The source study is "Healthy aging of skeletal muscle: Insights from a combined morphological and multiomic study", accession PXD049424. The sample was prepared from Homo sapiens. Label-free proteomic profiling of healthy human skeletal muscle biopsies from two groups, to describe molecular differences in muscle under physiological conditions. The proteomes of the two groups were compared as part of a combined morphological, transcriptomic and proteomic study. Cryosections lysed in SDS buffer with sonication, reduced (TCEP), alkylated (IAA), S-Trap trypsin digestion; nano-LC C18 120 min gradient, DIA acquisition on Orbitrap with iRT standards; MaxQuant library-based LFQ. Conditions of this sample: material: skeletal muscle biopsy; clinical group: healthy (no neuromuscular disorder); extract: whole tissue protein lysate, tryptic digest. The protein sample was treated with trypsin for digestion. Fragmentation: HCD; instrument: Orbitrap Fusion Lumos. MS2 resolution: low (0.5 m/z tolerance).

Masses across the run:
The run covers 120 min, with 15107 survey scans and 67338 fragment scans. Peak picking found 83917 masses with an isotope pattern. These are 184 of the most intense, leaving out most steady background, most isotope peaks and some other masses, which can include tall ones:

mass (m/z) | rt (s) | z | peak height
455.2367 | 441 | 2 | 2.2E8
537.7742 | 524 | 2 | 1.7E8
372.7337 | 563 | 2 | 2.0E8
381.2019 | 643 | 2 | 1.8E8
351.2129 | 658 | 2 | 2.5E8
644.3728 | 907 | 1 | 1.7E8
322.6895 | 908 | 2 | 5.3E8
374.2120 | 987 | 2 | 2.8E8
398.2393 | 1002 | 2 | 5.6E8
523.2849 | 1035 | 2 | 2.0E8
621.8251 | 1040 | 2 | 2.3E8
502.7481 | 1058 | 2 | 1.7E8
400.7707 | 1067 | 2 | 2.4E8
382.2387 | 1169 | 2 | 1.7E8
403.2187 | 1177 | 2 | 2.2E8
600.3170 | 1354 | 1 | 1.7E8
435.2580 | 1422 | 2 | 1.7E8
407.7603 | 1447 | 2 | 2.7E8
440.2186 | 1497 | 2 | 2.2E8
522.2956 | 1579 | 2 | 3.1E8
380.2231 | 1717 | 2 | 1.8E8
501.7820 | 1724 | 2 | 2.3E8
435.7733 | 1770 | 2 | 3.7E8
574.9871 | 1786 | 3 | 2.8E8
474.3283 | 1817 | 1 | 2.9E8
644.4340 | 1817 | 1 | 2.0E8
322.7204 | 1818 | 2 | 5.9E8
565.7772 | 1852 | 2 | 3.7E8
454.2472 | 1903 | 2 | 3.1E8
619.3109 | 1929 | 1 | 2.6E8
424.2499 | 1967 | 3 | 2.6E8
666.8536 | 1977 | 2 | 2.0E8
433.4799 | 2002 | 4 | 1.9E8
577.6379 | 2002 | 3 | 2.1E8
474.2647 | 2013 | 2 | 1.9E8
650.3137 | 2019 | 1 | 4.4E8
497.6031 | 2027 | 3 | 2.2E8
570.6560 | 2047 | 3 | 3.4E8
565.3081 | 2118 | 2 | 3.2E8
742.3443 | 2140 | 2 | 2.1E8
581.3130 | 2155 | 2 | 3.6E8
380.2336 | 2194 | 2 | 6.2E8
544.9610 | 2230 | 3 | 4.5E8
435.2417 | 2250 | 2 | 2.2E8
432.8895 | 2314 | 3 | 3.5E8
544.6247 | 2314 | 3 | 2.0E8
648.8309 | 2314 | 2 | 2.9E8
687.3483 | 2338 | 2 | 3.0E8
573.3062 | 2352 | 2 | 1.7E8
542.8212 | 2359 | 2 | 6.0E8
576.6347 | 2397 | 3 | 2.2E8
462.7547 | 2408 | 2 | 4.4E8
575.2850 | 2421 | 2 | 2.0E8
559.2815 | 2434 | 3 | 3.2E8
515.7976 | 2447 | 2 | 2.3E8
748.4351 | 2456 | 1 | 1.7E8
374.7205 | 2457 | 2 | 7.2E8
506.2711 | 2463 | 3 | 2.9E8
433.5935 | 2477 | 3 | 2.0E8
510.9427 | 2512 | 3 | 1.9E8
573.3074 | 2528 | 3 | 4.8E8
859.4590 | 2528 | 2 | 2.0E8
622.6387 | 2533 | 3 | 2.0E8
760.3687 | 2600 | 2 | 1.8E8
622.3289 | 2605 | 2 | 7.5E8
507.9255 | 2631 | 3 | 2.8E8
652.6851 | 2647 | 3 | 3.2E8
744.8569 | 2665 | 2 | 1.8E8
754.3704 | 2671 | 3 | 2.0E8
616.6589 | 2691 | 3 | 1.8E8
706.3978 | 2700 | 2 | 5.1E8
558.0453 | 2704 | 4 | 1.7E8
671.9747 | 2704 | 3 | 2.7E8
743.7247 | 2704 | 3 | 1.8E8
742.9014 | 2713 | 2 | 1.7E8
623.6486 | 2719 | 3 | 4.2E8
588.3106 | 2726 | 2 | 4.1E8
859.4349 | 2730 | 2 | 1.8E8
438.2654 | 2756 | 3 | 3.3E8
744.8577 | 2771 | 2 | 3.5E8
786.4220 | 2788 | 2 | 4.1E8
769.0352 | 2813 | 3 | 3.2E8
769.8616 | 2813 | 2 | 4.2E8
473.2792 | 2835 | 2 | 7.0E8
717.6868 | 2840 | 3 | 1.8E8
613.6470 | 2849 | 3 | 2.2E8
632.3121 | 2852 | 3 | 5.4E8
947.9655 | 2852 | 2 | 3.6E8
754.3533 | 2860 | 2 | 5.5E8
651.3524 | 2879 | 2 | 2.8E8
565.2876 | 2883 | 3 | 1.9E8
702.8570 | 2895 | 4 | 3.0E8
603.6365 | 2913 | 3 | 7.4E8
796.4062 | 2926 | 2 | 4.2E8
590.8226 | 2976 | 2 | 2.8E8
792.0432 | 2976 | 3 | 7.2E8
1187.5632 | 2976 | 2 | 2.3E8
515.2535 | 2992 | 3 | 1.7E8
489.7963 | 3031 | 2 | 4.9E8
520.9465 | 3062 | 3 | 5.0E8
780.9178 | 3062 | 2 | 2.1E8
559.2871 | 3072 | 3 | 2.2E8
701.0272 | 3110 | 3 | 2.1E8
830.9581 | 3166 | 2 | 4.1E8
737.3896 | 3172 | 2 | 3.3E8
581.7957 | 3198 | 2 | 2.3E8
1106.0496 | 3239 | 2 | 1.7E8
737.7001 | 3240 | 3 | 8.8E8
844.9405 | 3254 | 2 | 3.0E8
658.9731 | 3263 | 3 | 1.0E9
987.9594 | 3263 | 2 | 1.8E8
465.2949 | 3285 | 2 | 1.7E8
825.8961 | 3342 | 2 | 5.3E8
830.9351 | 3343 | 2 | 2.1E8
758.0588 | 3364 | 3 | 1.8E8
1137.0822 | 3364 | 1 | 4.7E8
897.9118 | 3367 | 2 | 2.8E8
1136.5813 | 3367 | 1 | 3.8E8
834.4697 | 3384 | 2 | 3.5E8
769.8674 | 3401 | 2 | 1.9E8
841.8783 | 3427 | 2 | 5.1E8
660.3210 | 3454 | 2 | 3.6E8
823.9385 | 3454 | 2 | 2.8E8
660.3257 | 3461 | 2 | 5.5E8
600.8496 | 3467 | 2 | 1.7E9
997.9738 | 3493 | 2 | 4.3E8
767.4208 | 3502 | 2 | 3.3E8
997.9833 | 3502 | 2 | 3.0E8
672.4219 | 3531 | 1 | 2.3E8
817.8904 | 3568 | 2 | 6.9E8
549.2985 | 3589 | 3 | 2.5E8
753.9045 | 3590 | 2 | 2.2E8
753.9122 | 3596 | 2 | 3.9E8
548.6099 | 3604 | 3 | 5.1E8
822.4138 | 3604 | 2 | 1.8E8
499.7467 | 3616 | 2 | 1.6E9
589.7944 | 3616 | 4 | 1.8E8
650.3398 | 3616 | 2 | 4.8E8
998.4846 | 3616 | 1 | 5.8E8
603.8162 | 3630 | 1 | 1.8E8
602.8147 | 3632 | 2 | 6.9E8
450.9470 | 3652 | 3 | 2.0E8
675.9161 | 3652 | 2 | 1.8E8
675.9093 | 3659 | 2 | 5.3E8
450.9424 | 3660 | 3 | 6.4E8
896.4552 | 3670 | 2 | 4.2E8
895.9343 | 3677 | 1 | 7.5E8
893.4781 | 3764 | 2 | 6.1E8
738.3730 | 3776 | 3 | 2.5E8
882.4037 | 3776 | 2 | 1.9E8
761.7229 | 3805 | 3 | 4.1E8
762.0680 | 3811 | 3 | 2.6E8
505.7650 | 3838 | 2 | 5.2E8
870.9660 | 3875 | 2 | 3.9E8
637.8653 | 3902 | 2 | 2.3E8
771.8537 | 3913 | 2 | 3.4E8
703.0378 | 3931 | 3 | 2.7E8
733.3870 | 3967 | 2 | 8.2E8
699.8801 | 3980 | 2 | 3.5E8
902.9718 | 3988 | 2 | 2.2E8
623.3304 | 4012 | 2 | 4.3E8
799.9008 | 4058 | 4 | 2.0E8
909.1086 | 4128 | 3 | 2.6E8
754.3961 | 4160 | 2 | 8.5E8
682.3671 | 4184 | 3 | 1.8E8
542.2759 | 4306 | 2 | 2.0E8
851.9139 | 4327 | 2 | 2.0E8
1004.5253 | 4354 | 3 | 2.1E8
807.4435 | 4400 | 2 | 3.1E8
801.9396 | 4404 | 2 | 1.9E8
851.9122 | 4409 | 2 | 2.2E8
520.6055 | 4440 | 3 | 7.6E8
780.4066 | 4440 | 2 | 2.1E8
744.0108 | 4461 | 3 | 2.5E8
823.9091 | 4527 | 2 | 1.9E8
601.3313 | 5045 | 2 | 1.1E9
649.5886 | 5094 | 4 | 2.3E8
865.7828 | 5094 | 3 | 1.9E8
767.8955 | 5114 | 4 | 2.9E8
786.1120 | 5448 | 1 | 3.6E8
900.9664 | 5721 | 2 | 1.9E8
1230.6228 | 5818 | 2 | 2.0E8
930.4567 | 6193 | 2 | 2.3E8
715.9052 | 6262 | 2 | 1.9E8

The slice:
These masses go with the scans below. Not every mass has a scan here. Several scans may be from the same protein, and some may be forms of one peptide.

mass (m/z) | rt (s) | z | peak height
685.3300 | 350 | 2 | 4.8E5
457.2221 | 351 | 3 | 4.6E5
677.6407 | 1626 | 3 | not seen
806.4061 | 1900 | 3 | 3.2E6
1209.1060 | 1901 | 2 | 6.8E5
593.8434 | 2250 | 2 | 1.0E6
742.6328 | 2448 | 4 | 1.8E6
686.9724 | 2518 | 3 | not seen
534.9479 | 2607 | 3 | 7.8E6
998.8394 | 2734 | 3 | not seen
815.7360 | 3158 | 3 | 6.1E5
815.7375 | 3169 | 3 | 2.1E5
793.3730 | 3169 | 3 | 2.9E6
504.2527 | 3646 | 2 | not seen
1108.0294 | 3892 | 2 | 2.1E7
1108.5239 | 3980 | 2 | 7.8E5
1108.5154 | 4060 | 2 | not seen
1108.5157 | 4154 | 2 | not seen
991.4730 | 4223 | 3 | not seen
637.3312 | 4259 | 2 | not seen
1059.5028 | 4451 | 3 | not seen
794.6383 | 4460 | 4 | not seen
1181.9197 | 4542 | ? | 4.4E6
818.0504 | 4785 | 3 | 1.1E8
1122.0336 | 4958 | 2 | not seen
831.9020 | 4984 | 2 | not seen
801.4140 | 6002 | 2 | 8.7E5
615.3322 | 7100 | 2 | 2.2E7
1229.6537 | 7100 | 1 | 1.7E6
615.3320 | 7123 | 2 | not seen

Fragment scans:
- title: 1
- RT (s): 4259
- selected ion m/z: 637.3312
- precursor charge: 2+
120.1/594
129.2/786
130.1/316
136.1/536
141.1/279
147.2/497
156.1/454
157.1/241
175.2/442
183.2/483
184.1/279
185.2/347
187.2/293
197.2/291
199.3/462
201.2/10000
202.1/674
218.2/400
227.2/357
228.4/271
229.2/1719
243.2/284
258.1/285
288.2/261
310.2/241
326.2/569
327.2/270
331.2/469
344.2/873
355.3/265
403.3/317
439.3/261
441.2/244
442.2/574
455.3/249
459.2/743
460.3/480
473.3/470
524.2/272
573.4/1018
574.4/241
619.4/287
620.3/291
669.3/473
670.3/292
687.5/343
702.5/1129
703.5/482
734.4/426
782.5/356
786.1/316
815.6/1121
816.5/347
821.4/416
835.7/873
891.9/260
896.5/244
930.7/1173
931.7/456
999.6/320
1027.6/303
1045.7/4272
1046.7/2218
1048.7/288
What each peak is: 129.2 (y1-H2O) | 147.2 (y1) | 201.2 (a2) | 218.2 (y2) | 229.2 (b2) | 326.2 (b3-H2O) | 331.2 (y3) | 344.2 (b3) | 441.2 (b4-H2O) | 459.2 (b4) | 460.3 (y4) | 573.4 (y5) | 574.4 (y5 isotope) | 702.5 (y6) | 703.5 (y6 isotope) | 815.6 (y7) | 816.5 (y7 isotope) | 930.7 (y8) | 931.7 (y8 isotope) | 1027.6 (y9-H2O) | 1045.7 (y9) | 1046.7 (y9 isotope)
Possible identities:
  DIDDLELT(+27.99)LAK (prob. 90%)

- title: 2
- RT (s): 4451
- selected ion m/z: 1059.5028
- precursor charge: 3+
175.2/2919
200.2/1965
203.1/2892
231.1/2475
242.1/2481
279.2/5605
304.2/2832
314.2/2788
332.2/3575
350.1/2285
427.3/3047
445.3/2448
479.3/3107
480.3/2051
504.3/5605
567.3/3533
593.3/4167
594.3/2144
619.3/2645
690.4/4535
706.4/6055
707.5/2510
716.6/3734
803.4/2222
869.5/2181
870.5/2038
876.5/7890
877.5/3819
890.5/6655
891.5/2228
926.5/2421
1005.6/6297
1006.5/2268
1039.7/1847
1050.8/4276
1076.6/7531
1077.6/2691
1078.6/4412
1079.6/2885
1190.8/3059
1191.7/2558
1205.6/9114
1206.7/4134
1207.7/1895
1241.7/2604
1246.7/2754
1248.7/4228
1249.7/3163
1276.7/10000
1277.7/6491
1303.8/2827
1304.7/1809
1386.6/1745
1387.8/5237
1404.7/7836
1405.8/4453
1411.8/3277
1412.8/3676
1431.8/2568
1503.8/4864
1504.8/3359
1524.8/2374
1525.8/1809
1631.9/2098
What each peak is: 175.2 (y1) | 203.1 (a2) | 231.1 (b2) | 304.2 (y2) | 314.2 (b3-H2O) | 332.2 (b3) | 427.3 (b4-H2O) | 445.3 (b4) | 504.3 (y4) | 619.3 (y5) | 690.4 (y6) | 716.6 (b12++) | 803.4 (y7) | 890.5 (y8) | 891.5 (y8 isotope) | 1005.6 (y9) | 1006.5 (y9 isotope) | 1076.6 (y10) | 1077.6 (y10 isotope) | 1190.8 (b10) | 1191.7 (b10 isotope) | 1205.6 (y11) | 1206.7 (y11 isotope) | 1276.7 (y12) | 1277.7 (y12 isotope) | 1303.8 (b11) | 1304.7 (b11 isotope) | 1386.6 (y13-H2O) | 1404.7 (y13) | 1405.8 (y13 isotope) | 1431.8 (b12) | 1503.8 (y14) | 1504.8 (y14 isotope)
Possible identities:
  MVTLMQEKNDLQLQ(+0.98)VQAEADSLADAEER (prob. 25%)
  MVTLMQEKNDLQLQVQAEADSLADAEER via the M+1 peak (prob. 20%)
  MVTLMQEKN(+0.98)DLQLQVQAEADSLADAEER (prob. 15%)
  MVTLMQ(+0.98)EKNDLQLQVQAEADSLADAEER (prob. 10%)

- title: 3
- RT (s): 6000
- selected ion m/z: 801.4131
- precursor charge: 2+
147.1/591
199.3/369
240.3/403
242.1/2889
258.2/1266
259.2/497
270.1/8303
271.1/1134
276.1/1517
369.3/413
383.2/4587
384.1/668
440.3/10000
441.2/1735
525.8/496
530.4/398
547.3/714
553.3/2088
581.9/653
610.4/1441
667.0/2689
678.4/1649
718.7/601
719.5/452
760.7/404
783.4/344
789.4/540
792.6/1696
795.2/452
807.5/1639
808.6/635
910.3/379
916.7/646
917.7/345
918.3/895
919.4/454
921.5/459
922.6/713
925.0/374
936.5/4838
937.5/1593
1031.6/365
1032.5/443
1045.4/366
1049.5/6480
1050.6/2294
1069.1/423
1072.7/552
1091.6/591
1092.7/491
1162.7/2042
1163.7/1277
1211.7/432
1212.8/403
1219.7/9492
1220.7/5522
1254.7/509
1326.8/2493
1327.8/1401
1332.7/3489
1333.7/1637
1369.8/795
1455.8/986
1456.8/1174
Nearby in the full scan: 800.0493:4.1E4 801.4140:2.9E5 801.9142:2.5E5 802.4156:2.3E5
What each peak is: 147.1 (y1) | 242.1 (a3) | 258.2 (y2-H2O) | 270.1 (b3) | 276.1 (y2) | 383.2 (b4) | 384.1 (b4 isotope) | 440.3 (b5) | 441.2 (b5 isotope) | 530.4 (y4-NH3) | 547.3 (y4) | 553.3 (b6) | 581.9 (y9++) | 610.4 (y10++) | 667.0 (y11++) | 678.4 (y5) | 789.4 (y6-H2O) | 792.6 (p-H2O++) | 807.5 (y6) | 808.6 (y6 isotope) | 936.5 (y7) | 937.5 (y7 isotope) | 1031.6 (y8-H2O) | 1032.5 (y8-NH3) | 1049.5 (y8) | 1050.6 (y8 isotope) | 1162.7 (y9) | 1163.7 (y9 isotope) | 1211.7 (b11) | 1212.8 (b11 isotope) | 1219.7 (y10) | 1220.7 (y10 isotope) | 1326.8 (b12) | 1327.8 (b12 isotope) | 1332.7 (y11) | 1333.7 (y11 isotope) | 1455.8 (b13)
Possible identities:
  (+27.99)-AGLLGLLEEMRDEK (prob. 90%)

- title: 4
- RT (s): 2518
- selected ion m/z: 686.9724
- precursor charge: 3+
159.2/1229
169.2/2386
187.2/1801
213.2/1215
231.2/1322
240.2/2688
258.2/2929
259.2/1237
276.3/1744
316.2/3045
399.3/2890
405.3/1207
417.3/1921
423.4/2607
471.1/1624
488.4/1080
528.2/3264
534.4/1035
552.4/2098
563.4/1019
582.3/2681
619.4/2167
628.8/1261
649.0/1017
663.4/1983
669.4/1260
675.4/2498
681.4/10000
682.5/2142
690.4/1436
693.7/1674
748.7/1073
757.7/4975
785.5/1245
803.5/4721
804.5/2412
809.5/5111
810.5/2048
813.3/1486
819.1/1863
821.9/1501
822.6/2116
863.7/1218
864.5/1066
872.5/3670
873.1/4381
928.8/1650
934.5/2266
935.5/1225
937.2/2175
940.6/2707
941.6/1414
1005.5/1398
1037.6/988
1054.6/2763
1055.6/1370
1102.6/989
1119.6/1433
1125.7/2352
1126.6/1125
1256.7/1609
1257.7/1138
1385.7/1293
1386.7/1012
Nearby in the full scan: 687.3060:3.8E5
What each peak is: 159.2 (a2) | 169.2 (b2-H2O) | 187.2 (b2) | 258.2 (y2-H2O) | 276.3 (y2) | 316.2 (b3) | 399.3 (b4-H2O) | 405.3 (y3-H2O or y6++) | 417.3 (b4) | 423.4 (y3) | 471.1 (y7++) | 528.2 (y8++ or b5-H2O) | 534.4 (y4-H2O) | 552.4 (y4) | 563.4 (y9++) | 582.3 (y14+++) | 628.8 (y10++) | 649.0 (y16+++) | 663.4 (y5-H2O) | 681.4 (y5) | 682.5 (y5 isotope) | 693.7 (y11++) | 757.7 (y12++) | 785.5 (b7-H2O) | 803.5 (b7) | 804.5 (b7 isotope) | 809.5 (y6) | 810.5 (y6 isotope) | 819.1 (b14++) | 821.9 (y13++) | 863.7 (y14-H2O++) | 872.5 (y14++) | 934.5 (b8) | 935.5 (b8 isotope) | 937.2 (y15++) | 940.6 (y7) | 941.6 (y7 isotope) | 1005.5 (b9) | 1037.6 (y8-NH3) | 1054.6 (y8) | 1055.6 (y8 isotope) | 1102.6 (b10-NH3) | 1119.6 (b10) | 1125.7 (y9) | 1126.6 (y9 isotope) | 1256.7 (y10) | 1257.7 (y10 isotope) | 1385.7 (y11) | 1386.7 (y11 isotope)
Possible identities:
  (+27.99)-SAETEKEMANMKEEFEK (prob. 80%)
  S(+27.99)AETEKEMANMKEEFEK (prob. 5%)

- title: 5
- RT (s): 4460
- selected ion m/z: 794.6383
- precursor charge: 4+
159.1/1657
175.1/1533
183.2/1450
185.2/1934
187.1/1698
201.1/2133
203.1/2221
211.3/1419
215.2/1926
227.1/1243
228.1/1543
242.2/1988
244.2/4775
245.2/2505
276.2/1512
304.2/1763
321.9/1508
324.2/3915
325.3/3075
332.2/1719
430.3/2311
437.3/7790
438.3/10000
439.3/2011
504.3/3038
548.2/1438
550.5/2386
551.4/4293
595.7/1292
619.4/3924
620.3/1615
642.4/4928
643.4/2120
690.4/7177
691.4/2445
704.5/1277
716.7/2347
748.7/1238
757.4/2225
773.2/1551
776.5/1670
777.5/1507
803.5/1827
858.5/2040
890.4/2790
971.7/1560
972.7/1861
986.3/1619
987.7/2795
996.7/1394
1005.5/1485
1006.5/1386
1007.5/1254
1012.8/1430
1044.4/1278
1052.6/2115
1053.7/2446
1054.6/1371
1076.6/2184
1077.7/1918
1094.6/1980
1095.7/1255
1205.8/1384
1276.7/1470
What each peak is: 175.1 (y1) | 203.1 (a2) | 304.2 (y2) | 332.2 (b3) | 504.3 (y4) | 619.4 (y5) | 620.3 (y5 isotope) | 690.4 (y6) | 691.4 (y6 isotope) | 704.5 (b6) | 716.7 (b12++) | 773.2 (b13++) | 803.5 (y7) | 890.4 (y8) | 986.3 (b17++) | 1005.5 (y9) | 1076.6 (y10) | 1276.7 (y12)
Possible identities:
  MVTLMQEKNDLQLQVQAEADSLADAEER (prob. 99%)

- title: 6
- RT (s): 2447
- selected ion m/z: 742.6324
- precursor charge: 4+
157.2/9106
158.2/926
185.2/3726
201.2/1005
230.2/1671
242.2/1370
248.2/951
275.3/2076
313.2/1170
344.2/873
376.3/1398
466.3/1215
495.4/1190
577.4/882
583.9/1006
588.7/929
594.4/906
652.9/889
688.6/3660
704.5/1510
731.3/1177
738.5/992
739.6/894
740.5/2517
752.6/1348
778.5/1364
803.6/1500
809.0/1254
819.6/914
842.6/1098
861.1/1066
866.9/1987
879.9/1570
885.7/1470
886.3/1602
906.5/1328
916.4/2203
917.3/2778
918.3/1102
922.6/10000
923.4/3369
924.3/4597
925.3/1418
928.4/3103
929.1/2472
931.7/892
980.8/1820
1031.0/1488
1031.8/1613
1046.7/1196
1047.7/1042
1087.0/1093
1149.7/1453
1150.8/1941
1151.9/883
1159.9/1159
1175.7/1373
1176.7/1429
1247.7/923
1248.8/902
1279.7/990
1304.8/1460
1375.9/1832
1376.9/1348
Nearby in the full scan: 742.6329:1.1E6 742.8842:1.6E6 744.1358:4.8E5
What each peak is: 157.2 (b3++) | 230.2 (y2-H2O) | 248.2 (y2) | 313.2 (b3) | 344.2 (y3-NH3) | 688.6 (y12++) | 778.5 (b7) | 803.6 (y7) | 885.7 (y23+++) | 906.5 (b8) | 916.4 (y16++) | 923.4 (y24+++) | 1031.0 (y18++) | 1176.7 (y10) | 1247.7 (y11) | 1375.9 (y12 or y24-NH3++)
Possible identities:
  KALQEAHQQTLDDLQAEEDKVNTLTK via the M+1 peak (prob. 85%)

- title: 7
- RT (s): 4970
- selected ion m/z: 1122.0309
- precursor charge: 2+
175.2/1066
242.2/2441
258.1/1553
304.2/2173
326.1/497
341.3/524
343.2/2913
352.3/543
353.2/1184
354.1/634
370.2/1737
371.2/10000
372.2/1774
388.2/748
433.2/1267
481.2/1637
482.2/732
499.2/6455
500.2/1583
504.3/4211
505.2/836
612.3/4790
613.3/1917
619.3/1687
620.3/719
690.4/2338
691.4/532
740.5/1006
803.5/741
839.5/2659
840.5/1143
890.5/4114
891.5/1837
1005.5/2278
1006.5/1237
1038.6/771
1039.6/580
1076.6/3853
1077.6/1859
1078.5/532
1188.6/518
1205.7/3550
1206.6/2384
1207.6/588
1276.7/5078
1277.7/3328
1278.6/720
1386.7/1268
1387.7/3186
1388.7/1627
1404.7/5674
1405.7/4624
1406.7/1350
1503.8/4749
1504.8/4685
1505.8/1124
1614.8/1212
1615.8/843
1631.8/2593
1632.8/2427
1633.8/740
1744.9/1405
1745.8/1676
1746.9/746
Against scan 5, the neutral mass is about 932.48 Da lighter. Recurring here: that scan's y4, y5, y6, y7, y8, y9, y10 and y12.
What each peak is: 175.2 (y1) | 258.1 (b2) | 304.2 (y2) | 343.2 (a3) | 353.2 (b3-H2O) | 371.2 (b3) | 372.2 (b3 isotope) | 433.2 (y3) | 481.2 (b4-H2O) | 499.2 (b4) | 500.2 (b4 isotope) | 504.3 (y4) | 505.2 (y4 isotope) | 612.3 (b5) | 613.3 (b5 isotope) | 619.3 (y5) | 620.3 (y5 isotope) | 690.4 (y6) | 691.4 (y6 isotope) | 740.5 (b6) | 803.5 (y7) | 839.5 (b7) | 840.5 (b7 isotope) | 890.5 (y8) | 891.5 (y8 isotope) | 1005.5 (y9) | 1006.5 (y9 isotope) | 1038.6 (b9) | 1039.6 (b9 isotope) | 1076.6 (y10) | 1077.6 (y10 isotope) | 1188.6 (y11-NH3) | 1205.7 (y11) | 1206.6 (y11 isotope) | 1276.7 (y12) | 1277.7 (y12 isotope) | 1386.7 (y13-H2O) | 1387.7 (y13-NH3) | 1388.7 (y13-NH3 isotope) | 1404.7 (y13) | 1405.7 (y13 isotope) | 1503.8 (y14) | 1504.8 (y14 isotope) | 1614.8 (y15-NH3) | 1615.8 (y15-NH3 isotope) | 1631.8 (y15) | 1632.8 (y15 isotope) | 1744.9 (y16) | 1745.8 (y16 isotope)
Possible identities:
  (+27.99)-NDLQLQVQAEADSLADAEER (prob. 70%)

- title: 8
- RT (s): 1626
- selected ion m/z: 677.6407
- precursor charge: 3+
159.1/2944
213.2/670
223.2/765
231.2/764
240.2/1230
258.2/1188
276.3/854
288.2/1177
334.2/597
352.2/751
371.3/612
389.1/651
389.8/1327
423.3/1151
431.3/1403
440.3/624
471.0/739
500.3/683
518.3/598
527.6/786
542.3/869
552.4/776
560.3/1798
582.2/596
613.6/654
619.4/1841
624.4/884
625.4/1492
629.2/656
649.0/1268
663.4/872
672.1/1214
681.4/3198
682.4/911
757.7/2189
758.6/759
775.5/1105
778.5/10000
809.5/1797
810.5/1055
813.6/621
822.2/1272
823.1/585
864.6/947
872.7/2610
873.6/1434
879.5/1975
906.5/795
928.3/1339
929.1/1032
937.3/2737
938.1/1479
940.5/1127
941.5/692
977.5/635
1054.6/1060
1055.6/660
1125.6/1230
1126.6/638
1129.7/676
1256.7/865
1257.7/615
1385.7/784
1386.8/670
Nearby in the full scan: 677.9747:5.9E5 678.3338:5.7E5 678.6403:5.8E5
What each peak is: 159.1 (b2) | 258.2 (y2-H2O) | 276.3 (y2) | 288.2 (b3) | 371.3 (b4-H2O) | 389.1 (b4) | 423.3 (y3) | 471.0 (y7++) | 500.3 (b5-H2O) | 518.3 (b5) | 552.4 (y4) | 582.2 (y14+++) | 625.4 (y15+++) | 649.0 (y16+++) | 663.4 (y5-H2O) | 672.1 (p-H2O+++) | 681.4 (y5) | 682.4 (y5 isotope) | 757.7 (y12++) | 775.5 (b7) | 809.5 (y6) | 810.5 (y6 isotope) | 822.2 (y13++) | 872.7 (y14++) | 906.5 (b8) | 937.3 (y15++) | 940.5 (y7) | 941.5 (y7 isotope) | 977.5 (b9) | 1054.6 (y8) | 1055.6 (y8 isotope) | 1125.6 (y9) | 1126.6 (y9 isotope) | 1256.7 (y10) | 1257.7 (y10 isotope) | 1385.7 (y11) | 1386.8 (y11 isotope)
Possible identities:
  SAETEKEMANMKEEFEK (prob. 99%)

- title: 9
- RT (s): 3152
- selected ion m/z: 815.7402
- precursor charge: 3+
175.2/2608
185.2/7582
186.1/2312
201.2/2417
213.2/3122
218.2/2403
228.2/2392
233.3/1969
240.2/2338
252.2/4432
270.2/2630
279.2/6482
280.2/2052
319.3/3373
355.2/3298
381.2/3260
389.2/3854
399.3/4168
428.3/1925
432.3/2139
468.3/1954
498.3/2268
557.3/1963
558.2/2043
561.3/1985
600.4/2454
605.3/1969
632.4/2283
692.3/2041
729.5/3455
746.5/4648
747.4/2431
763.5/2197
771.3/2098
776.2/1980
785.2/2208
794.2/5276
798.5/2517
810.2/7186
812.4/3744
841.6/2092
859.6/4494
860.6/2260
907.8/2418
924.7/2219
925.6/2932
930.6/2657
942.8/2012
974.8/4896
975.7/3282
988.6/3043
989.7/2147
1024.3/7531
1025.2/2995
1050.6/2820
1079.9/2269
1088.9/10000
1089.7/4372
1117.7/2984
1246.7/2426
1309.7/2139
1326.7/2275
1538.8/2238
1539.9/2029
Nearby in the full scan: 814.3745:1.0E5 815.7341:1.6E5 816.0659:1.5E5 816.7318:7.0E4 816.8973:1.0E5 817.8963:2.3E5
What each peak is: 201.2 (y2-NH3) | 218.2 (y2) | 270.2 (b2) | 319.3 (y3) | 399.3 (b3) | 432.3 (y4) | 498.3 (b4) | 561.3 (y5) | 600.4 (b10++) | 632.4 (y6) | 729.5 (b12++) | 746.5 (y7) | 747.4 (y7 isotope) | 794.2 (b13++) | 810.2 (p-H2O+++) | 841.6 (y8-H2O or b14-H2O++) | 859.6 (y8) | 860.6 (y8 isotope) | 907.8 (b15++) | 974.8 (y17++) | 988.6 (y9) | 989.7 (y9 isotope) | 1024.3 (y18++) | 1088.9 (y19++) | 1117.7 (y10) | 1246.7 (y11)
Possible identities:
  (+27.99)-IKEVTERAEDEEEINAELTAK (prob. 85%)

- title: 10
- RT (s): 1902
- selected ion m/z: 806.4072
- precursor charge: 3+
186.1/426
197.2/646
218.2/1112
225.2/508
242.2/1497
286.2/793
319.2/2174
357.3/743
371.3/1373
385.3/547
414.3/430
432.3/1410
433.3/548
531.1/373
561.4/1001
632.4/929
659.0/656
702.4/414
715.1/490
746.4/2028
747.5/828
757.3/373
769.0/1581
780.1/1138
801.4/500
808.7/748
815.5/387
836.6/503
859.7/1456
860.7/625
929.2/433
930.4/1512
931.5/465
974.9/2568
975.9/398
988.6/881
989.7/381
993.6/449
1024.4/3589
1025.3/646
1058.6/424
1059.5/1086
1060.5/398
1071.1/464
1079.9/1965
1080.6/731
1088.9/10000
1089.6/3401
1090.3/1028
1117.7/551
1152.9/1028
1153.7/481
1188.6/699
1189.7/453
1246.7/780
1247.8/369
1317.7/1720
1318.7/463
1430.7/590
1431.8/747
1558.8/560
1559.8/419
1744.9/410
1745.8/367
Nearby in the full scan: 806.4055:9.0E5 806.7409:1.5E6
Compared with scan 9, the neutral mass is about 28.00 Da lighter. Recurring here: scan 9's y6, y7, y9, y10, y11, y17++, y18++ and y19++. Moved by the same mass, divided by the ion's charge: that scan's b2 to 242.2, b3 to 371.3, b13++ to 780.1.
What each peak is: 186.1 (b3++) | 218.2 (y2) | 225.2 (b2-NH3) | 242.2 (b2) | 286.2 (b5++) | 319.2 (y3) | 371.3 (b3) | 414.3 (y4-H2O) | 432.3 (y4) | 433.3 (y4 isotope) | 561.4 (y5) | 632.4 (y6) | 746.4 (y7) | 747.5 (y7 isotope) | 769.0 (y20+++) | 780.1 (b13++) | 836.6 (b14++) | 859.7 (y15++) | 929.2 (b16++) | 974.9 (y17++) | 988.6 (y9) | 989.7 (y9 isotope) | 993.6 (b17++) | 1024.4 (y18++) | 1079.9 (y19-H2O++ or y19-NH3++) | 1088.9 (y19++) | 1117.7 (y10) | 1152.9 (y20++) | 1246.7 (y11) | 1247.8 (y11 isotope) | 1558.8 (b13) | 1559.8 (b13 isotope)
Possible identities:
  IKEVTERAEDEEEINAELTAK (prob. 99%)

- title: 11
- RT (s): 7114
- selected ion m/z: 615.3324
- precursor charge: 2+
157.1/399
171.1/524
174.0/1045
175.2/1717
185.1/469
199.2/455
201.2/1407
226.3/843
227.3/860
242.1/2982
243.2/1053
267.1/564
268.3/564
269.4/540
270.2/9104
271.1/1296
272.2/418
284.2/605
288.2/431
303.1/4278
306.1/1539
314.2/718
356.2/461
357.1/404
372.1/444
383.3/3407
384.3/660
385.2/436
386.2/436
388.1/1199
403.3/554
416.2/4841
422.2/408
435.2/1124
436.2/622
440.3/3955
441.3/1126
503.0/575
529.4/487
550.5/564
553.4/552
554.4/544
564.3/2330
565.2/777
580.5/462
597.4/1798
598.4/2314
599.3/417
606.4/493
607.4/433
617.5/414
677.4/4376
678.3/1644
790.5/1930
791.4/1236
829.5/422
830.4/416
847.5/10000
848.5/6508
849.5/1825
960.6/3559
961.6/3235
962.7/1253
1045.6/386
Against scan 3, this peptide measures about 372.16 Da lighter. Shared peaks include scan 3's b3, b4, b5 and b6. Shifted by that mass: that scan's y4 to 175.2 (y1 here), y5 to 306.1 (y2 here), y6 to 435.2 (y3 here), y7 to 564.3 (y4 here), y8 to 677.4 (y5 here).
What each peak is: 175.2 (y1) | 242.1 (a3) | 270.2 (b3) | 288.2 (y2-H2O) | 306.1 (y2) | 383.3 (b4) | 384.3 (b4 isotope) | 422.2 (b5-H2O) | 435.2 (y3) | 440.3 (b5) | 441.3 (b5 isotope) | 553.4 (b6) | 564.3 (y4) | 565.2 (y4 isotope) | 606.4 (p-H2O++) | 677.4 (y5) | 678.3 (y5 isotope) | 790.5 (y6) | 791.4 (y6 isotope) | 829.5 (y7-H2O) | 847.5 (y7) | 848.5 (y7 isotope) | 960.6 (y8)
Possible identities:
  (+27.99)-AGLLGLLEEMR (prob. 85%)

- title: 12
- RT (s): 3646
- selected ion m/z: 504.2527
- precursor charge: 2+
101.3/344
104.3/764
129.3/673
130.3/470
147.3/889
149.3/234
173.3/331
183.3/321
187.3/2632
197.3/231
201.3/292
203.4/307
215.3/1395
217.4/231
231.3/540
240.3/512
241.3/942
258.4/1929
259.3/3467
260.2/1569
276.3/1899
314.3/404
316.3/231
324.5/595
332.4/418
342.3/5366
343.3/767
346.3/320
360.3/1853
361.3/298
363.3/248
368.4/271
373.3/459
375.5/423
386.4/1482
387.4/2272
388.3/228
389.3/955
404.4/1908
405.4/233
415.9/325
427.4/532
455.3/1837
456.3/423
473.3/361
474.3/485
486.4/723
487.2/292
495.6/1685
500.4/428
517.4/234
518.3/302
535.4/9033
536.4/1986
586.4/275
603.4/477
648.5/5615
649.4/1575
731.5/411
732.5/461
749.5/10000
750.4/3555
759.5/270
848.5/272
What each peak is: 104.3 (imm. M) | 129.3 (y1-H2O) | 147.3 (y1) | 231.3 (a2) | 241.3 (b2-H2O) | 258.4 (y2-H2O) | 259.3 (b2) | 276.3 (y2) | 332.4 (a3) | 342.3 (b3-H2O) | 360.3 (b3) | 361.3 (b3 isotope) | 386.4 (y3-H2O) | 387.4 (y3-NH3) | 388.3 (y3-NH3 isotope) | 404.4 (y3) | 405.4 (y3 isotope) | 455.3 (b4-H2O) | 456.3 (b4-H2O isotope) | 473.3 (b4) | 495.6 (p-H2O++) | 517.4 (y4-H2O) | 535.4 (y4) | 536.4 (y4 isotope) | 586.4 (b5-H2O) | 648.5 (y5) | 649.4 (y5 isotope) | 731.5 (y6-H2O) | 749.5 (y6) | 750.4 (y6 isotope) | 848.5 (y7)
Possible identities:
  (+27.99)-MVTLMQEK (prob. 85%)

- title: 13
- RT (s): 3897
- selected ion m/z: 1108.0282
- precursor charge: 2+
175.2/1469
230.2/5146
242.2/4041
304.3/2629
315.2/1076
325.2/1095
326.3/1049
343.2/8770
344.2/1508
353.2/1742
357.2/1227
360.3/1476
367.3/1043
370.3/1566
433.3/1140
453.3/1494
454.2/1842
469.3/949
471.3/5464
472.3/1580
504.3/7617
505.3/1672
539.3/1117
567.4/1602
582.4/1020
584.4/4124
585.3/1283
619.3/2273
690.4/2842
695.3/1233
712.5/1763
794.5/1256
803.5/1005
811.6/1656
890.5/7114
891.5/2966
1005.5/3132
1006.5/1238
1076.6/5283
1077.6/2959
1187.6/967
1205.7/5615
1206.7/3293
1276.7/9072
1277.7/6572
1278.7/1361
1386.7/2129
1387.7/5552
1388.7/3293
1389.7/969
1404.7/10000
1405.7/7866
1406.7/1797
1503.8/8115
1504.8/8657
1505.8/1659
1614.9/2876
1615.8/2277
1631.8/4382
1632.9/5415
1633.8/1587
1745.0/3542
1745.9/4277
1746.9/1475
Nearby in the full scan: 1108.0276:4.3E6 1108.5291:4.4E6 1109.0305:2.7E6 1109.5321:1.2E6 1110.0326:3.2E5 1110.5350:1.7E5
Relative to scan 5, the neutral mass is about 960.48 Da lighter. The peaks in common include scan 5's y4, y5, y6, y7, y8, y9, y10 and y12.
What each peak is: 175.2 (y1) | 230.2 (b2) | 304.3 (y2) | 315.2 (a3) | 325.2 (b3-H2O) | 343.2 (b3) | 433.3 (y3) | 453.3 (b4-H2O) | 454.2 (b4-NH3) | 471.3 (b4) | 472.3 (b4 isotope) | 504.3 (y4) | 505.3 (y4 isotope) | 567.4 (b5-NH3) | 584.4 (b5) | 585.3 (b5 isotope) | 619.3 (y5) | 690.4 (y6) | 695.3 (b6-NH3) | 712.5 (b6) | 794.5 (b7-NH3) | 803.5 (y7) | 811.6 (b7) | 890.5 (y8) | 891.5 (y8 isotope) | 1005.5 (y9) | 1006.5 (y9 isotope) | 1076.6 (y10) | 1077.6 (y10 isotope) | 1187.6 (y11-H2O) | 1205.7 (y11) | 1206.7 (y11 isotope) | 1276.7 (y12) | 1277.7 (y12 isotope) | 1386.7 (y13-H2O) | 1404.7 (y13) | 1405.7 (y13 isotope) | 1503.8 (y14) | 1504.8 (y14 isotope) | 1614.9 (y15-NH3) | 1615.8 (y15-NH3 isotope) | 1631.8 (y15) | 1632.9 (y15 isotope) | 1745.0 (y16) | 1745.9 (y16 isotope)
Possible identities:
  NDLQLQVQAEADSLADAEER (prob. 99%)

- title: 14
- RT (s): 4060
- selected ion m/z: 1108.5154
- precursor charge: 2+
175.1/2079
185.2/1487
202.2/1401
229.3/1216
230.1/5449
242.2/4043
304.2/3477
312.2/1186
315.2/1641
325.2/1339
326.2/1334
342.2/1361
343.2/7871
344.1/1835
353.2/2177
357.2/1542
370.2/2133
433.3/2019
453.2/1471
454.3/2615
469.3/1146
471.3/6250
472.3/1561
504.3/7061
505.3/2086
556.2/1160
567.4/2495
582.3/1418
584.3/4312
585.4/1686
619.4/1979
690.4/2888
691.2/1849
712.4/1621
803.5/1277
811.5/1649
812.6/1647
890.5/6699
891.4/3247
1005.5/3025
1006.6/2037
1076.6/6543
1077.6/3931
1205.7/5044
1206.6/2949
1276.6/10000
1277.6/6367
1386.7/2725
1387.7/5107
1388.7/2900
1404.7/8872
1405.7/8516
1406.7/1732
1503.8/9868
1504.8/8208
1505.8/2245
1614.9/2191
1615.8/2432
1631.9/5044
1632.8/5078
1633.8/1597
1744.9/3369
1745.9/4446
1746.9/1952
Compared with scan 13, this peptide measures about 0.97 Da heavier. Shared peaks include scan 13's y5, y6, y7, y8, y9, y10, y11 and y12.
What each peak is: 175.1 (y1) | 202.2 (a2) | 230.1 (b2) | 304.2 (y2) | 315.2 (a3) | 325.2 (b3-H2O) | 343.2 (b3) | 433.3 (y3) | 453.2 (b4-H2O) | 454.3 (b4-NH3) | 471.3 (b4) | 472.3 (b4 isotope) | 504.3 (y4) | 505.3 (y4 isotope) | 567.4 (b5-NH3) | 584.3 (b5) | 585.4 (b5 isotope) | 619.4 (y5) | 690.4 (y6) | 712.4 (b6) | 803.5 (y7) | 811.5 (b7) | 890.5 (y8) | 891.4 (y8 isotope) | 1005.5 (y9) | 1006.6 (y9 isotope) | 1076.6 (y10) | 1077.6 (y10 isotope) | 1205.7 (y11) | 1206.6 (y11 isotope) | 1276.6 (y12) | 1277.6 (y12 isotope) | 1614.9 (y15-H2O) | 1615.8 (y15-NH3) | 1632.8 (y15) | 1633.8 (y15 isotope) | 1745.9 (y16) | 1746.9 (y16 isotope)
Possible identities:
  NDLQLQVQ(+0.98)AEADSLADAEER (prob. 55%)
  NDLQLQVQAEADSLADAEER via the M+1 peak (prob. 25%)
  NDLQLQ(+0.98)VQAEADSLADAEER (prob. 10%)

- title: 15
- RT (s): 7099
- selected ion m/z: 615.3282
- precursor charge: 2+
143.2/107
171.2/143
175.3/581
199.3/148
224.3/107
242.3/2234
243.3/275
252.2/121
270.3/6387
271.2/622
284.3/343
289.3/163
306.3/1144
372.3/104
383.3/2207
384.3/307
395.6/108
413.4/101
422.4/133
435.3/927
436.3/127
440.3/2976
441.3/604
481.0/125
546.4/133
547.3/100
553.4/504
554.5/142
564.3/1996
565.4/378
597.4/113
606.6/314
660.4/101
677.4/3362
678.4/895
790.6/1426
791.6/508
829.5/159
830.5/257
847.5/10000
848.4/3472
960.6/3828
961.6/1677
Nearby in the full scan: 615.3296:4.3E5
Same precursor as scan 11 and at about the same time. Shared peaks include scan 11's y1, y2, y3, y4, y5, y6, y7 and y8.
What each peak is: 175.3 (y1) | 242.3 (a3) | 270.3 (b3) | 306.3 (y2) | 383.3 (b4) | 384.3 (b4 isotope) | 422.4 (b5-H2O) | 435.3 (y3) | 436.3 (y3 isotope) | 440.3 (b5) | 441.3 (b5 isotope) | 553.4 (b6) | 554.5 (b6 isotope) | 564.3 (y4) | 565.4 (y4 isotope) | 606.6 (p-H2O++) | 677.4 (y5) | 678.4 (y5 isotope) | 790.6 (y6) | 791.6 (y6 isotope) | 830.5 (y7-NH3) | 847.5 (y7) | 848.4 (y7 isotope) | 960.6 (y8) | 961.6 (y8 isotope)
Possible identities:
  (+27.99)-AGLLGLLEEMR (prob. 85%)

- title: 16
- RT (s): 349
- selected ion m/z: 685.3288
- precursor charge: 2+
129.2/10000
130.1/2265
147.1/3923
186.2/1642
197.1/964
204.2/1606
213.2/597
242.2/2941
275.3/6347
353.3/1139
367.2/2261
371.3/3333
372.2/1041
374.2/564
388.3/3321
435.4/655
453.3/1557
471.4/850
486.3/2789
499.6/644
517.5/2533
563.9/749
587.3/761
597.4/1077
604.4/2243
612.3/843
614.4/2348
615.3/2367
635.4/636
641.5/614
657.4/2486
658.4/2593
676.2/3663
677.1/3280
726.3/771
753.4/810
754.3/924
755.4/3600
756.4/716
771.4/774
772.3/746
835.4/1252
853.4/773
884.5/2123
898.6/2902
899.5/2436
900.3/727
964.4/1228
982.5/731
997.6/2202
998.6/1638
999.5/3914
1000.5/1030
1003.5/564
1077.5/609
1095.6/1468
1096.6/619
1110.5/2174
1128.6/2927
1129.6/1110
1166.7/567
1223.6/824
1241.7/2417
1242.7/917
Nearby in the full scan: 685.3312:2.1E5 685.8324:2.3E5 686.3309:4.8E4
What each peak is: 129.2 (y1-H2O) | 147.1 (y1) | 242.2 (b2) | 275.3 (y2) | 353.3 (b3-H2O) | 371.3 (b3) | 372.2 (b3 isotope) | 388.3 (y3) | 486.3 (b4) | 517.5 (y4) | 597.4 (b5-H2O) | 604.4 (y5) | 615.3 (b5) | 676.2 (p-H2O++) | 755.4 (y6) | 756.4 (y6 isotope) | 835.4 (b7-H2O) | 853.4 (b7) | 884.5 (y7) | 964.4 (b8-H2O) | 999.5 (y8) | 1000.5 (y8 isotope) | 1077.5 (b9-H2O) | 1095.6 (b9) | 1096.6 (b9 isotope) | 1110.5 (y9-H2O) | 1128.6 (y9) | 1129.6 (y9 isotope) | 1223.6 (b10) | 1241.7 (y10) | 1242.7 (y10 isotope)
Possible identities:
  KLEDEC(+47.98)SELKK (prob. 90%)

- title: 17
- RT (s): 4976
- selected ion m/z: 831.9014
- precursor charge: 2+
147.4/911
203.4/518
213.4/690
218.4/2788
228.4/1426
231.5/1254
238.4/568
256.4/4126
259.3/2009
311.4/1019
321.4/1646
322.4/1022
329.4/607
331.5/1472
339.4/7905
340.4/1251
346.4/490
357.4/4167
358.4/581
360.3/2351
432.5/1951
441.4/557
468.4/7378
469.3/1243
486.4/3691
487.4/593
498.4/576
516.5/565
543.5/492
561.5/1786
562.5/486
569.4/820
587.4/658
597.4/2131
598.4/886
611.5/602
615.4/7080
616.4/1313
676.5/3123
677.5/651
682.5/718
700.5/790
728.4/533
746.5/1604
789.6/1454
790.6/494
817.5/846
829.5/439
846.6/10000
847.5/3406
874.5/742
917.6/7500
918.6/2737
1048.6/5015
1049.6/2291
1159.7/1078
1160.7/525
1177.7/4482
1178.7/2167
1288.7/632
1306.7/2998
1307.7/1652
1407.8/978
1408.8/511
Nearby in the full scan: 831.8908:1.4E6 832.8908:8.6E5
What each peak is: 147.4 (y1) | 218.4 (y2) | 228.4 (a2) | 256.4 (b2) | 329.4 (a3) | 331.5 (y3) | 339.4 (b3-H2O) | 357.4 (b3) | 358.4 (b3 isotope) | 432.5 (y4) | 468.4 (b4-H2O) | 486.4 (b4) | 487.4 (b4 isotope) | 543.5 (y5-H2O) | 561.5 (y5) | 562.5 (y5 isotope) | 587.4 (a5) | 597.4 (b5-H2O) | 615.4 (b5) | 616.4 (b5 isotope) | 676.5 (y6) | 677.5 (y6 isotope) | 728.4 (b6-H2O) | 746.5 (b6) | 789.6 (y7) | 790.6 (y7 isotope) | 817.5 (b7) | 846.6 (y8) | 847.5 (y8 isotope) | 874.5 (b8) | 917.6 (y9) | 918.6 (y9 isotope) | 1048.6 (y10) | 1049.6 (y10 isotope) | 1159.7 (y11-H2O) | 1177.7 (y11) | 1178.7 (y11 isotope) | 1288.7 (y12-H2O) | 1306.7 (y12) | 1307.7 (y12 isotope) | 1407.8 (y13) | 1408.8 (y13 isotope)
Possible identities:
  (+27.99)-NLTEEMAGLDETIAK (prob. 90%)

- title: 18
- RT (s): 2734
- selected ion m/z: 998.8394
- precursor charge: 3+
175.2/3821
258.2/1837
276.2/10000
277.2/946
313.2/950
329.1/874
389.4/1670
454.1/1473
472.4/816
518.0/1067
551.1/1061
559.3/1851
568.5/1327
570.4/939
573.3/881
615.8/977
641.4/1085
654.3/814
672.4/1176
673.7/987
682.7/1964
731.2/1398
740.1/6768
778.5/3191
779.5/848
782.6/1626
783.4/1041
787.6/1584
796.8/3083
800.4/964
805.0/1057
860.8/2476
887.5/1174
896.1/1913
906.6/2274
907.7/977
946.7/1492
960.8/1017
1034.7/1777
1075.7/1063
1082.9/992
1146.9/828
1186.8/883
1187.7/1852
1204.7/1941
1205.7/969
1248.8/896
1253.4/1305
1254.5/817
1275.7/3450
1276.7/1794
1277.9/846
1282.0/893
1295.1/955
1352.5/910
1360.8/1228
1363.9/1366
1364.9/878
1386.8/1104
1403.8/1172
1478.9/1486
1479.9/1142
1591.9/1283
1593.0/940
What each peak is: 276.2 (y2) | 389.4 (y3) | 454.1 (b8++) | 472.4 (y4-H2O) | 518.0 (b9++) | 568.5 (b10++) | 570.4 (b5) | 641.4 (b6) | 682.7 (b12++) | 731.2 (b13-H2O++) | 740.1 (b13++ or y19+++) | 778.5 (b7) | 779.5 (b7 isotope) | 787.6 (b14-H2O++) | 796.8 (b14++) | 860.8 (b15++) | 896.1 (b16++) | 906.6 (b8) | 907.7 (b8 isotope) | 946.7 (y8) | 960.8 (b17++) | 1034.7 (b9) | 1075.7 (y9) | 1082.9 (b19++) | 1146.9 (b20++) | 1204.7 (y10) | 1205.7 (y10 isotope) | 1248.8 (b11) | 1253.4 (b22++) | 1275.7 (y11) | 1276.7 (y11 isotope) | 1363.9 (b12) | 1364.9 (b12 isotope) | 1386.8 (y12-NH3) | 1403.8 (y12) | 1478.9 (b13) | 1479.9 (b13 isotope) | 1591.9 (b14) | 1593.0 (b14 isotope)
Possible identities:
  KALQEAHQQTLDDLQAEEDKVNTLT(+27.99)K (prob. 55%)
  KALQEAHQQTLDDLQAEEDKVNTLTK(+27.99) (prob. 30%)

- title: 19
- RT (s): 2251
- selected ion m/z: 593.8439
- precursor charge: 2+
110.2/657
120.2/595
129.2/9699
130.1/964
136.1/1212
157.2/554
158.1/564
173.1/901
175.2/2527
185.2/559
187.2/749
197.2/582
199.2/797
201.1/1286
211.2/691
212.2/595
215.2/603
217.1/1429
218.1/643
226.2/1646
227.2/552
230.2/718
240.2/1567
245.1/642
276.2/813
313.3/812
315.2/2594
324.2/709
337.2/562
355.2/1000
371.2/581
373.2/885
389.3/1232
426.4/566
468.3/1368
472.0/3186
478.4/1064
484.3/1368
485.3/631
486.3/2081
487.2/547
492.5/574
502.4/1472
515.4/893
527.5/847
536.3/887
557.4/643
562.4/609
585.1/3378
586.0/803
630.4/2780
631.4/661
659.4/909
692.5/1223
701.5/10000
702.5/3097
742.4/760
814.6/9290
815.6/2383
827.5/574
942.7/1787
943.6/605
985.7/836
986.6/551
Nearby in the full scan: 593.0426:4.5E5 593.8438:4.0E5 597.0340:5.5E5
What each peak is: 157.2 (y1-H2O) | 158.1 (y1-NH3) | 175.2 (y1) | 217.1 (a2) | 245.1 (b2) | 276.2 (y2) | 355.2 (b3-H2O) | 371.2 (y3-H2O) | 373.2 (b3) | 389.3 (y3) | 468.3 (b4-H2O) | 472.0 (y8++) | 484.3 (y4-H2O) | 486.3 (b4) | 487.2 (b4 isotope) | 502.4 (y4) | 536.3 (y9++) | 557.4 (b5) | 585.1 (p-H2O++) | 630.4 (y5) | 631.4 (y5 isotope) | 701.5 (y6) | 702.5 (y6 isotope) | 814.6 (y7) | 815.6 (y7 isotope) | 942.7 (y8) | 943.6 (y8 isotope)
Possible identities:
  DEKLAQLITR (prob. 50%)
  DEKLAQIITR (prob. 50%)

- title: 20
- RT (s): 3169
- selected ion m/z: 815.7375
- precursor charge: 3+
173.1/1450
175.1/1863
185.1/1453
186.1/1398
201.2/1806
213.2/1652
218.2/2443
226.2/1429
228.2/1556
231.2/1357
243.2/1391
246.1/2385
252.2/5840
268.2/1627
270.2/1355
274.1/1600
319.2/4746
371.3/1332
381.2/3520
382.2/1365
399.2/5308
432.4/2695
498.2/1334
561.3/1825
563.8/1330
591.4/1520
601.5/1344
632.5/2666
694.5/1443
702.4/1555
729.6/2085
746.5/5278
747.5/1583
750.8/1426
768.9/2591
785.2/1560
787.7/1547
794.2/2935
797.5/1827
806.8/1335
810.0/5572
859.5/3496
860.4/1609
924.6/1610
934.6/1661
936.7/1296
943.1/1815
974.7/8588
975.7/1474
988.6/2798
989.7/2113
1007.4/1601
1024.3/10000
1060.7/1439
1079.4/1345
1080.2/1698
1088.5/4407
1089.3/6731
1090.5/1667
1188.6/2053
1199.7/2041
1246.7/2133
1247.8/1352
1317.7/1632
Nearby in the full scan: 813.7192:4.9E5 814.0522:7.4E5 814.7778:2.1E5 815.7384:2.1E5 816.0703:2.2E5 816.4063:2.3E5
The same precursor as scan 9 and at about the same time. Recurring here: that scan's y5, y6, y7, y9, y11, y17++, y18++ and y19++.
What each peak is: 201.2 (y2-NH3) | 218.2 (y2) | 252.2 (b2-H2O) | 270.2 (b2) | 319.2 (y3) | 371.3 (a3) | 381.2 (b3-H2O) | 399.2 (b3) | 432.4 (y4) | 561.3 (y5) | 591.4 (b10-H2O++) | 632.5 (y6) | 729.6 (b12++) | 746.5 (y7) | 747.5 (y7 isotope) | 794.2 (b13++) | 810.0 (p-H2O+++) | 859.5 (y8 or y15++) | 943.1 (b16++) | 974.7 (y17++) | 988.6 (y9) | 989.7 (y9 isotope) | 1007.4 (b17++) | 1024.3 (y18++) | 1088.5 (y19++) | 1199.7 (b10) | 1246.7 (y11) | 1247.8 (y11 isotope)
Possible identities:
  (+27.99)-IKEVTERAEDEEEINAELTAK (prob. 85%)

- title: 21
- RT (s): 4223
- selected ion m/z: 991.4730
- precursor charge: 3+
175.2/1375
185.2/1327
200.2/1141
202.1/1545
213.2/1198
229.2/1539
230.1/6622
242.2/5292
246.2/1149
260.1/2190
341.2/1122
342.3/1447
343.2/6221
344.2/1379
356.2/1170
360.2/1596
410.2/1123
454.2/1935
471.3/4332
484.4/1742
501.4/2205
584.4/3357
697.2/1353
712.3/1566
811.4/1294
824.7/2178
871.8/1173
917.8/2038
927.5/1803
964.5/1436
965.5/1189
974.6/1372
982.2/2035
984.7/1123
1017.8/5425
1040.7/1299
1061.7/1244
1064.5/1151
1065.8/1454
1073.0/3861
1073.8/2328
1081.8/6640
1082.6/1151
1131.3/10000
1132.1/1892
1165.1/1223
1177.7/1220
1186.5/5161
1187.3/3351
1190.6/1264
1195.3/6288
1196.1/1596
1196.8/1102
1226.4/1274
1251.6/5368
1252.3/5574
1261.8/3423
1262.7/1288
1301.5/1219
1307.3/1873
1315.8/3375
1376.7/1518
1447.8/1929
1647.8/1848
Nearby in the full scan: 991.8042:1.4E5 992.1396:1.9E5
Relative to scan 13, the neutral mass is about 757.36 Da heavier. Recurring here: that scan's b2, b3, b4, b5, b6 and b7. Shifted by that mass: that scan's y2 to 1061.7 (y8 here), y3 to 1190.6 (y9 here), y4 to 1261.8 (y10 here), y5 to 1376.7 (y11 here), y6 to 1447.8 (y12 here).
What each peak is: 202.1 (a2) | 213.2 (b2-NH3) | 230.1 (b2) | 242.2 (y2-H2O) | 260.1 (y2) | 343.2 (b3) | 454.2 (b4-NH3) | 471.3 (b4) | 484.4 (y4-NH3) | 501.4 (y4) | 584.4 (b5) | 712.3 (b6) | 811.4 (b7) | 824.7 (y14++) | 917.8 (y16++) | 982.2 (y17++) | 1017.8 (y18++) | 1061.7 (y8) | 1081.8 (y19++) | 1131.3 (y20++) | 1190.6 (y9) | 1195.3 (y21++) | 1251.6 (y22++) | 1261.8 (y10) | 1262.7 (y10 isotope) | 1315.8 (y23++) | 1376.7 (y11) | 1447.8 (y12) | 1647.8 (y14)
Possible identities:
  NDLQLQVQAEADSLADAEERC(+57.02)DQLIK (prob. 90%)

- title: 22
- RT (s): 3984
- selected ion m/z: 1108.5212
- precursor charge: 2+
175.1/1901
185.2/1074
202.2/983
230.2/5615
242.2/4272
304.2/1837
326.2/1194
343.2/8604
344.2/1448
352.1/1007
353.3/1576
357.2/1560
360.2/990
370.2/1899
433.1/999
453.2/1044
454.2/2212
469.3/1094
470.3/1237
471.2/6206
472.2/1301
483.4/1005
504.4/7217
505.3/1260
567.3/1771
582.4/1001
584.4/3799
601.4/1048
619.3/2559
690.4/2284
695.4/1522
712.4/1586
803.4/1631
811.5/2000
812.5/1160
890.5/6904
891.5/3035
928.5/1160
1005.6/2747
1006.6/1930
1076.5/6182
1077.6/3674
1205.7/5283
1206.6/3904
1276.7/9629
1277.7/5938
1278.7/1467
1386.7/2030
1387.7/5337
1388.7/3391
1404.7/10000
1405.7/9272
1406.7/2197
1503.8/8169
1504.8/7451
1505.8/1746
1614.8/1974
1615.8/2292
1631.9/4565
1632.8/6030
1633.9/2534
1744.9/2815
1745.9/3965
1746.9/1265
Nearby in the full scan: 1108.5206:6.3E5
What each peak is: 175.1 (y1) | 202.2 (a2) | 230.2 (b2) | 304.2 (y2) | 326.2 (b3-NH3) | 343.2 (b3) | 453.2 (b4-H2O) | 454.2 (b4-NH3) | 471.2 (b4) | 472.2 (b4 isotope) | 504.4 (y4) | 505.3 (y4 isotope) | 567.3 (b5-NH3) | 584.4 (b5) | 601.4 (y5-H2O) | 619.3 (y5) | 690.4 (y6) | 695.4 (b6-NH3) | 712.4 (b6) | 803.4 (y7) | 811.5 (b7) | 812.5 (b7 isotope) | 890.5 (y8) | 891.5 (y8 isotope) | 1005.6 (y9) | 1006.6 (y9 isotope) | 1076.5 (y10) | 1077.6 (y10 isotope) | 1205.7 (y11) | 1206.6 (y11 isotope) | 1276.7 (y12) | 1277.7 (y12 isotope) | 1386.7 (y13-H2O) | 1404.7 (y13) | 1405.7 (y13 isotope) | 1503.8 (y14) | 1504.8 (y14 isotope) | 1614.8 (y15-NH3) | 1615.8 (y15-NH3 isotope) | 1631.9 (y15) | 1744.9 (y16)
Possible identities:
  NDLQLQVQAEADSLADAEER via the M+1 peak (prob. 55%)
  NDLQLQVQ(+0.98)AEADSLADAEER (prob. 25%)

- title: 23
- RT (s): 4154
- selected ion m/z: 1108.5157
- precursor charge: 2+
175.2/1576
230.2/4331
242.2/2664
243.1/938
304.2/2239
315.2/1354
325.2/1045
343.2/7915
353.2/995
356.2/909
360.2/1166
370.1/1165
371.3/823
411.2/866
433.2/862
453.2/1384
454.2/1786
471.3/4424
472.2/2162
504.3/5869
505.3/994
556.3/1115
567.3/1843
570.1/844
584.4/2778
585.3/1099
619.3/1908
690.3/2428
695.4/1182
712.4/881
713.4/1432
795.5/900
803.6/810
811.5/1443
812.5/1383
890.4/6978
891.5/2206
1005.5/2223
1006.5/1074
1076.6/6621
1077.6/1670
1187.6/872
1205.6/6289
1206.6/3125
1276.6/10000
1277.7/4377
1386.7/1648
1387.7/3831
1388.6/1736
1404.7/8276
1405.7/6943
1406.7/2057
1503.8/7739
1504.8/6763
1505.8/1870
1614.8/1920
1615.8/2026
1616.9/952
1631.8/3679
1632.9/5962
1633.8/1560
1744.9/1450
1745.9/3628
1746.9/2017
Relative to scan 13, this peptide measures about 0.97 Da heavier. Recurring here: that scan's y7, y8, y9, y10, y11, y12, y13 and y14.
What each peak is: 175.2 (y1) | 230.2 (b2) | 304.2 (y2) | 315.2 (a3) | 325.2 (b3-H2O) | 343.2 (b3) | 433.2 (y3) | 453.2 (b4-H2O) | 454.2 (b4-NH3) | 471.3 (b4) | 504.3 (y4) | 505.3 (y4 isotope) | 556.3 (a5) | 567.3 (b5-NH3) | 584.4 (b5) | 585.3 (b5 isotope) | 619.3 (y5) | 690.3 (y6) | 695.4 (b6-H2O) | 713.4 (b6) | 795.5 (b7-NH3) | 803.6 (y7) | 812.5 (b7) | 890.4 (y8) | 891.5 (y8 isotope) | 1005.5 (y9) | 1006.5 (y9 isotope) | 1076.6 (y10) | 1077.6 (y10 isotope) | 1187.6 (y11-H2O) | 1205.6 (y11) | 1206.6 (y11 isotope) | 1276.6 (y12) | 1277.7 (y12 isotope) | 1386.7 (y13-H2O) | 1404.7 (y13) | 1405.7 (y13 isotope) | 1503.8 (y14) | 1504.8 (y14 isotope) | 1614.8 (y15-H2O) | 1632.9 (y15) | 1633.8 (y15 isotope) | 1745.9 (y16) | 1746.9 (y16 isotope)
Possible identities:
  NDLQLQ(+0.98)VQAEADSLADAEER (prob. 85%)
  NDLQLQVQ(+0.98)AEADSLADAEER (prob. 10%)

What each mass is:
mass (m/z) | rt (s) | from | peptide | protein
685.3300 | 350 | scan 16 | KLEDEC(+47.98)SELKK | MYH1 (or a close relative)
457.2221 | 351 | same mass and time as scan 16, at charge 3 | KLEDEC(+47.98)SELKK | MYH1 (or a close relative)
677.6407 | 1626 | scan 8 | SAETEKEMANMKEEFEK | MYH1 (or a close relative)
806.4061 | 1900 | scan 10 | IKEVTERAEDEEEINAELTAK | MYH1 (or a close relative)
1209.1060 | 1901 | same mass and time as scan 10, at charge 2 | IKEVTERAEDEEEINAELTAK | MYH1 (or a close relative)
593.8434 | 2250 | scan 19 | DEKLAQLITR (I or L uncertain) | MYH1 (or a close relative)
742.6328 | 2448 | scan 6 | KALQEAHQQTLDDLQAEEDKVNTLTK via the M+1 peak | MYH1 (or a close relative)
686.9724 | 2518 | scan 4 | (+27.99)-SAETEKEMANMKEEFEK (site uncertain) | MYH1 (or a close relative)
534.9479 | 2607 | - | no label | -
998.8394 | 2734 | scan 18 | KALQEAHQQTLDDLQAEEDKVNTLT(+27.99)K (site uncertain) | MYH1 (or a close relative)
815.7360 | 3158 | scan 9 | (+27.99)-IKEVTERAEDEEEINAELTAK | MYH1 (or a close relative)
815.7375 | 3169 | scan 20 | (+27.99)-IKEVTERAEDEEEINAELTAK | MYH1 (or a close relative)
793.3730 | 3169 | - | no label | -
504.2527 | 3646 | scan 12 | (+27.99)-MVTLMQEK | MYH1 (or a close relative)
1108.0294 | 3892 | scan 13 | NDLQLQVQAEADSLADAEER | MYH1
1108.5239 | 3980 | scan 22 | NDLQLQVQAEADSLADAEER via the M+1 peak (uncertain) | MYH1, if the peptide is right
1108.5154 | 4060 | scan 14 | NDLQLQVQ(+0.98)AEADSLADAEER (modification uncertain) | MYH1
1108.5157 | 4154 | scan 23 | NDLQLQ(+0.98)VQAEADSLADAEER (site uncertain) | MYH1
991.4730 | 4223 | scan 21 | NDLQLQVQAEADSLADAEERC(+57.02)DQLIK | MYH1
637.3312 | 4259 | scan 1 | DIDDLELT(+27.99)LAK | MYH1 (or a close relative)
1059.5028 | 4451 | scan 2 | MVTLMQEKNDLQLQ(+0.98)VQAEADSLADAEER (only a guess) | MYH1, if the peptide is right
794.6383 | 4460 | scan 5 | MVTLMQEKNDLQLQVQAEADSLADAEER | MYH1
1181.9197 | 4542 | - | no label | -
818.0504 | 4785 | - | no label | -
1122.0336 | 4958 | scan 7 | (+27.99)-NDLQLQVQAEADSLADAEER (uncertain) | MYH1, if the peptide is right
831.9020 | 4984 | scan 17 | (+27.99)-NLTEEMAGLDETIAK | MYH1 (or a close relative)
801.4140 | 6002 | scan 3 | (+27.99)-AGLLGLLEEMRDEK | MYH1 (or a close relative)
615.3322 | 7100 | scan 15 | (+27.99)-AGLLGLLEEMR | MYH1 (or a close relative)
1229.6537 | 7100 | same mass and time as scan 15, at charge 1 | (+27.99)-AGLLGLLEEMR | MYH1 (or a close relative)
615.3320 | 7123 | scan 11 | (+27.99)-AGLLGLLEEMR | MYH1 (or a close relative)

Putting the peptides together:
- Scans 1, 3, 4, 5, 6, 8, 9, 10, 11, 12, 13, 14, 15, 16, 17, 18, 19, 20, 21 and 23: 13 peptides of Myosin-1 (MYH1, P12882). These scans cover residues 771-791, 846-862, 881-914, 923-943, 946-967, 981-995 and 1001-1026 of its 1939 residues. 10 of the peptides could also come from a close relative. Scans 2, 7 and 22 may belong here too.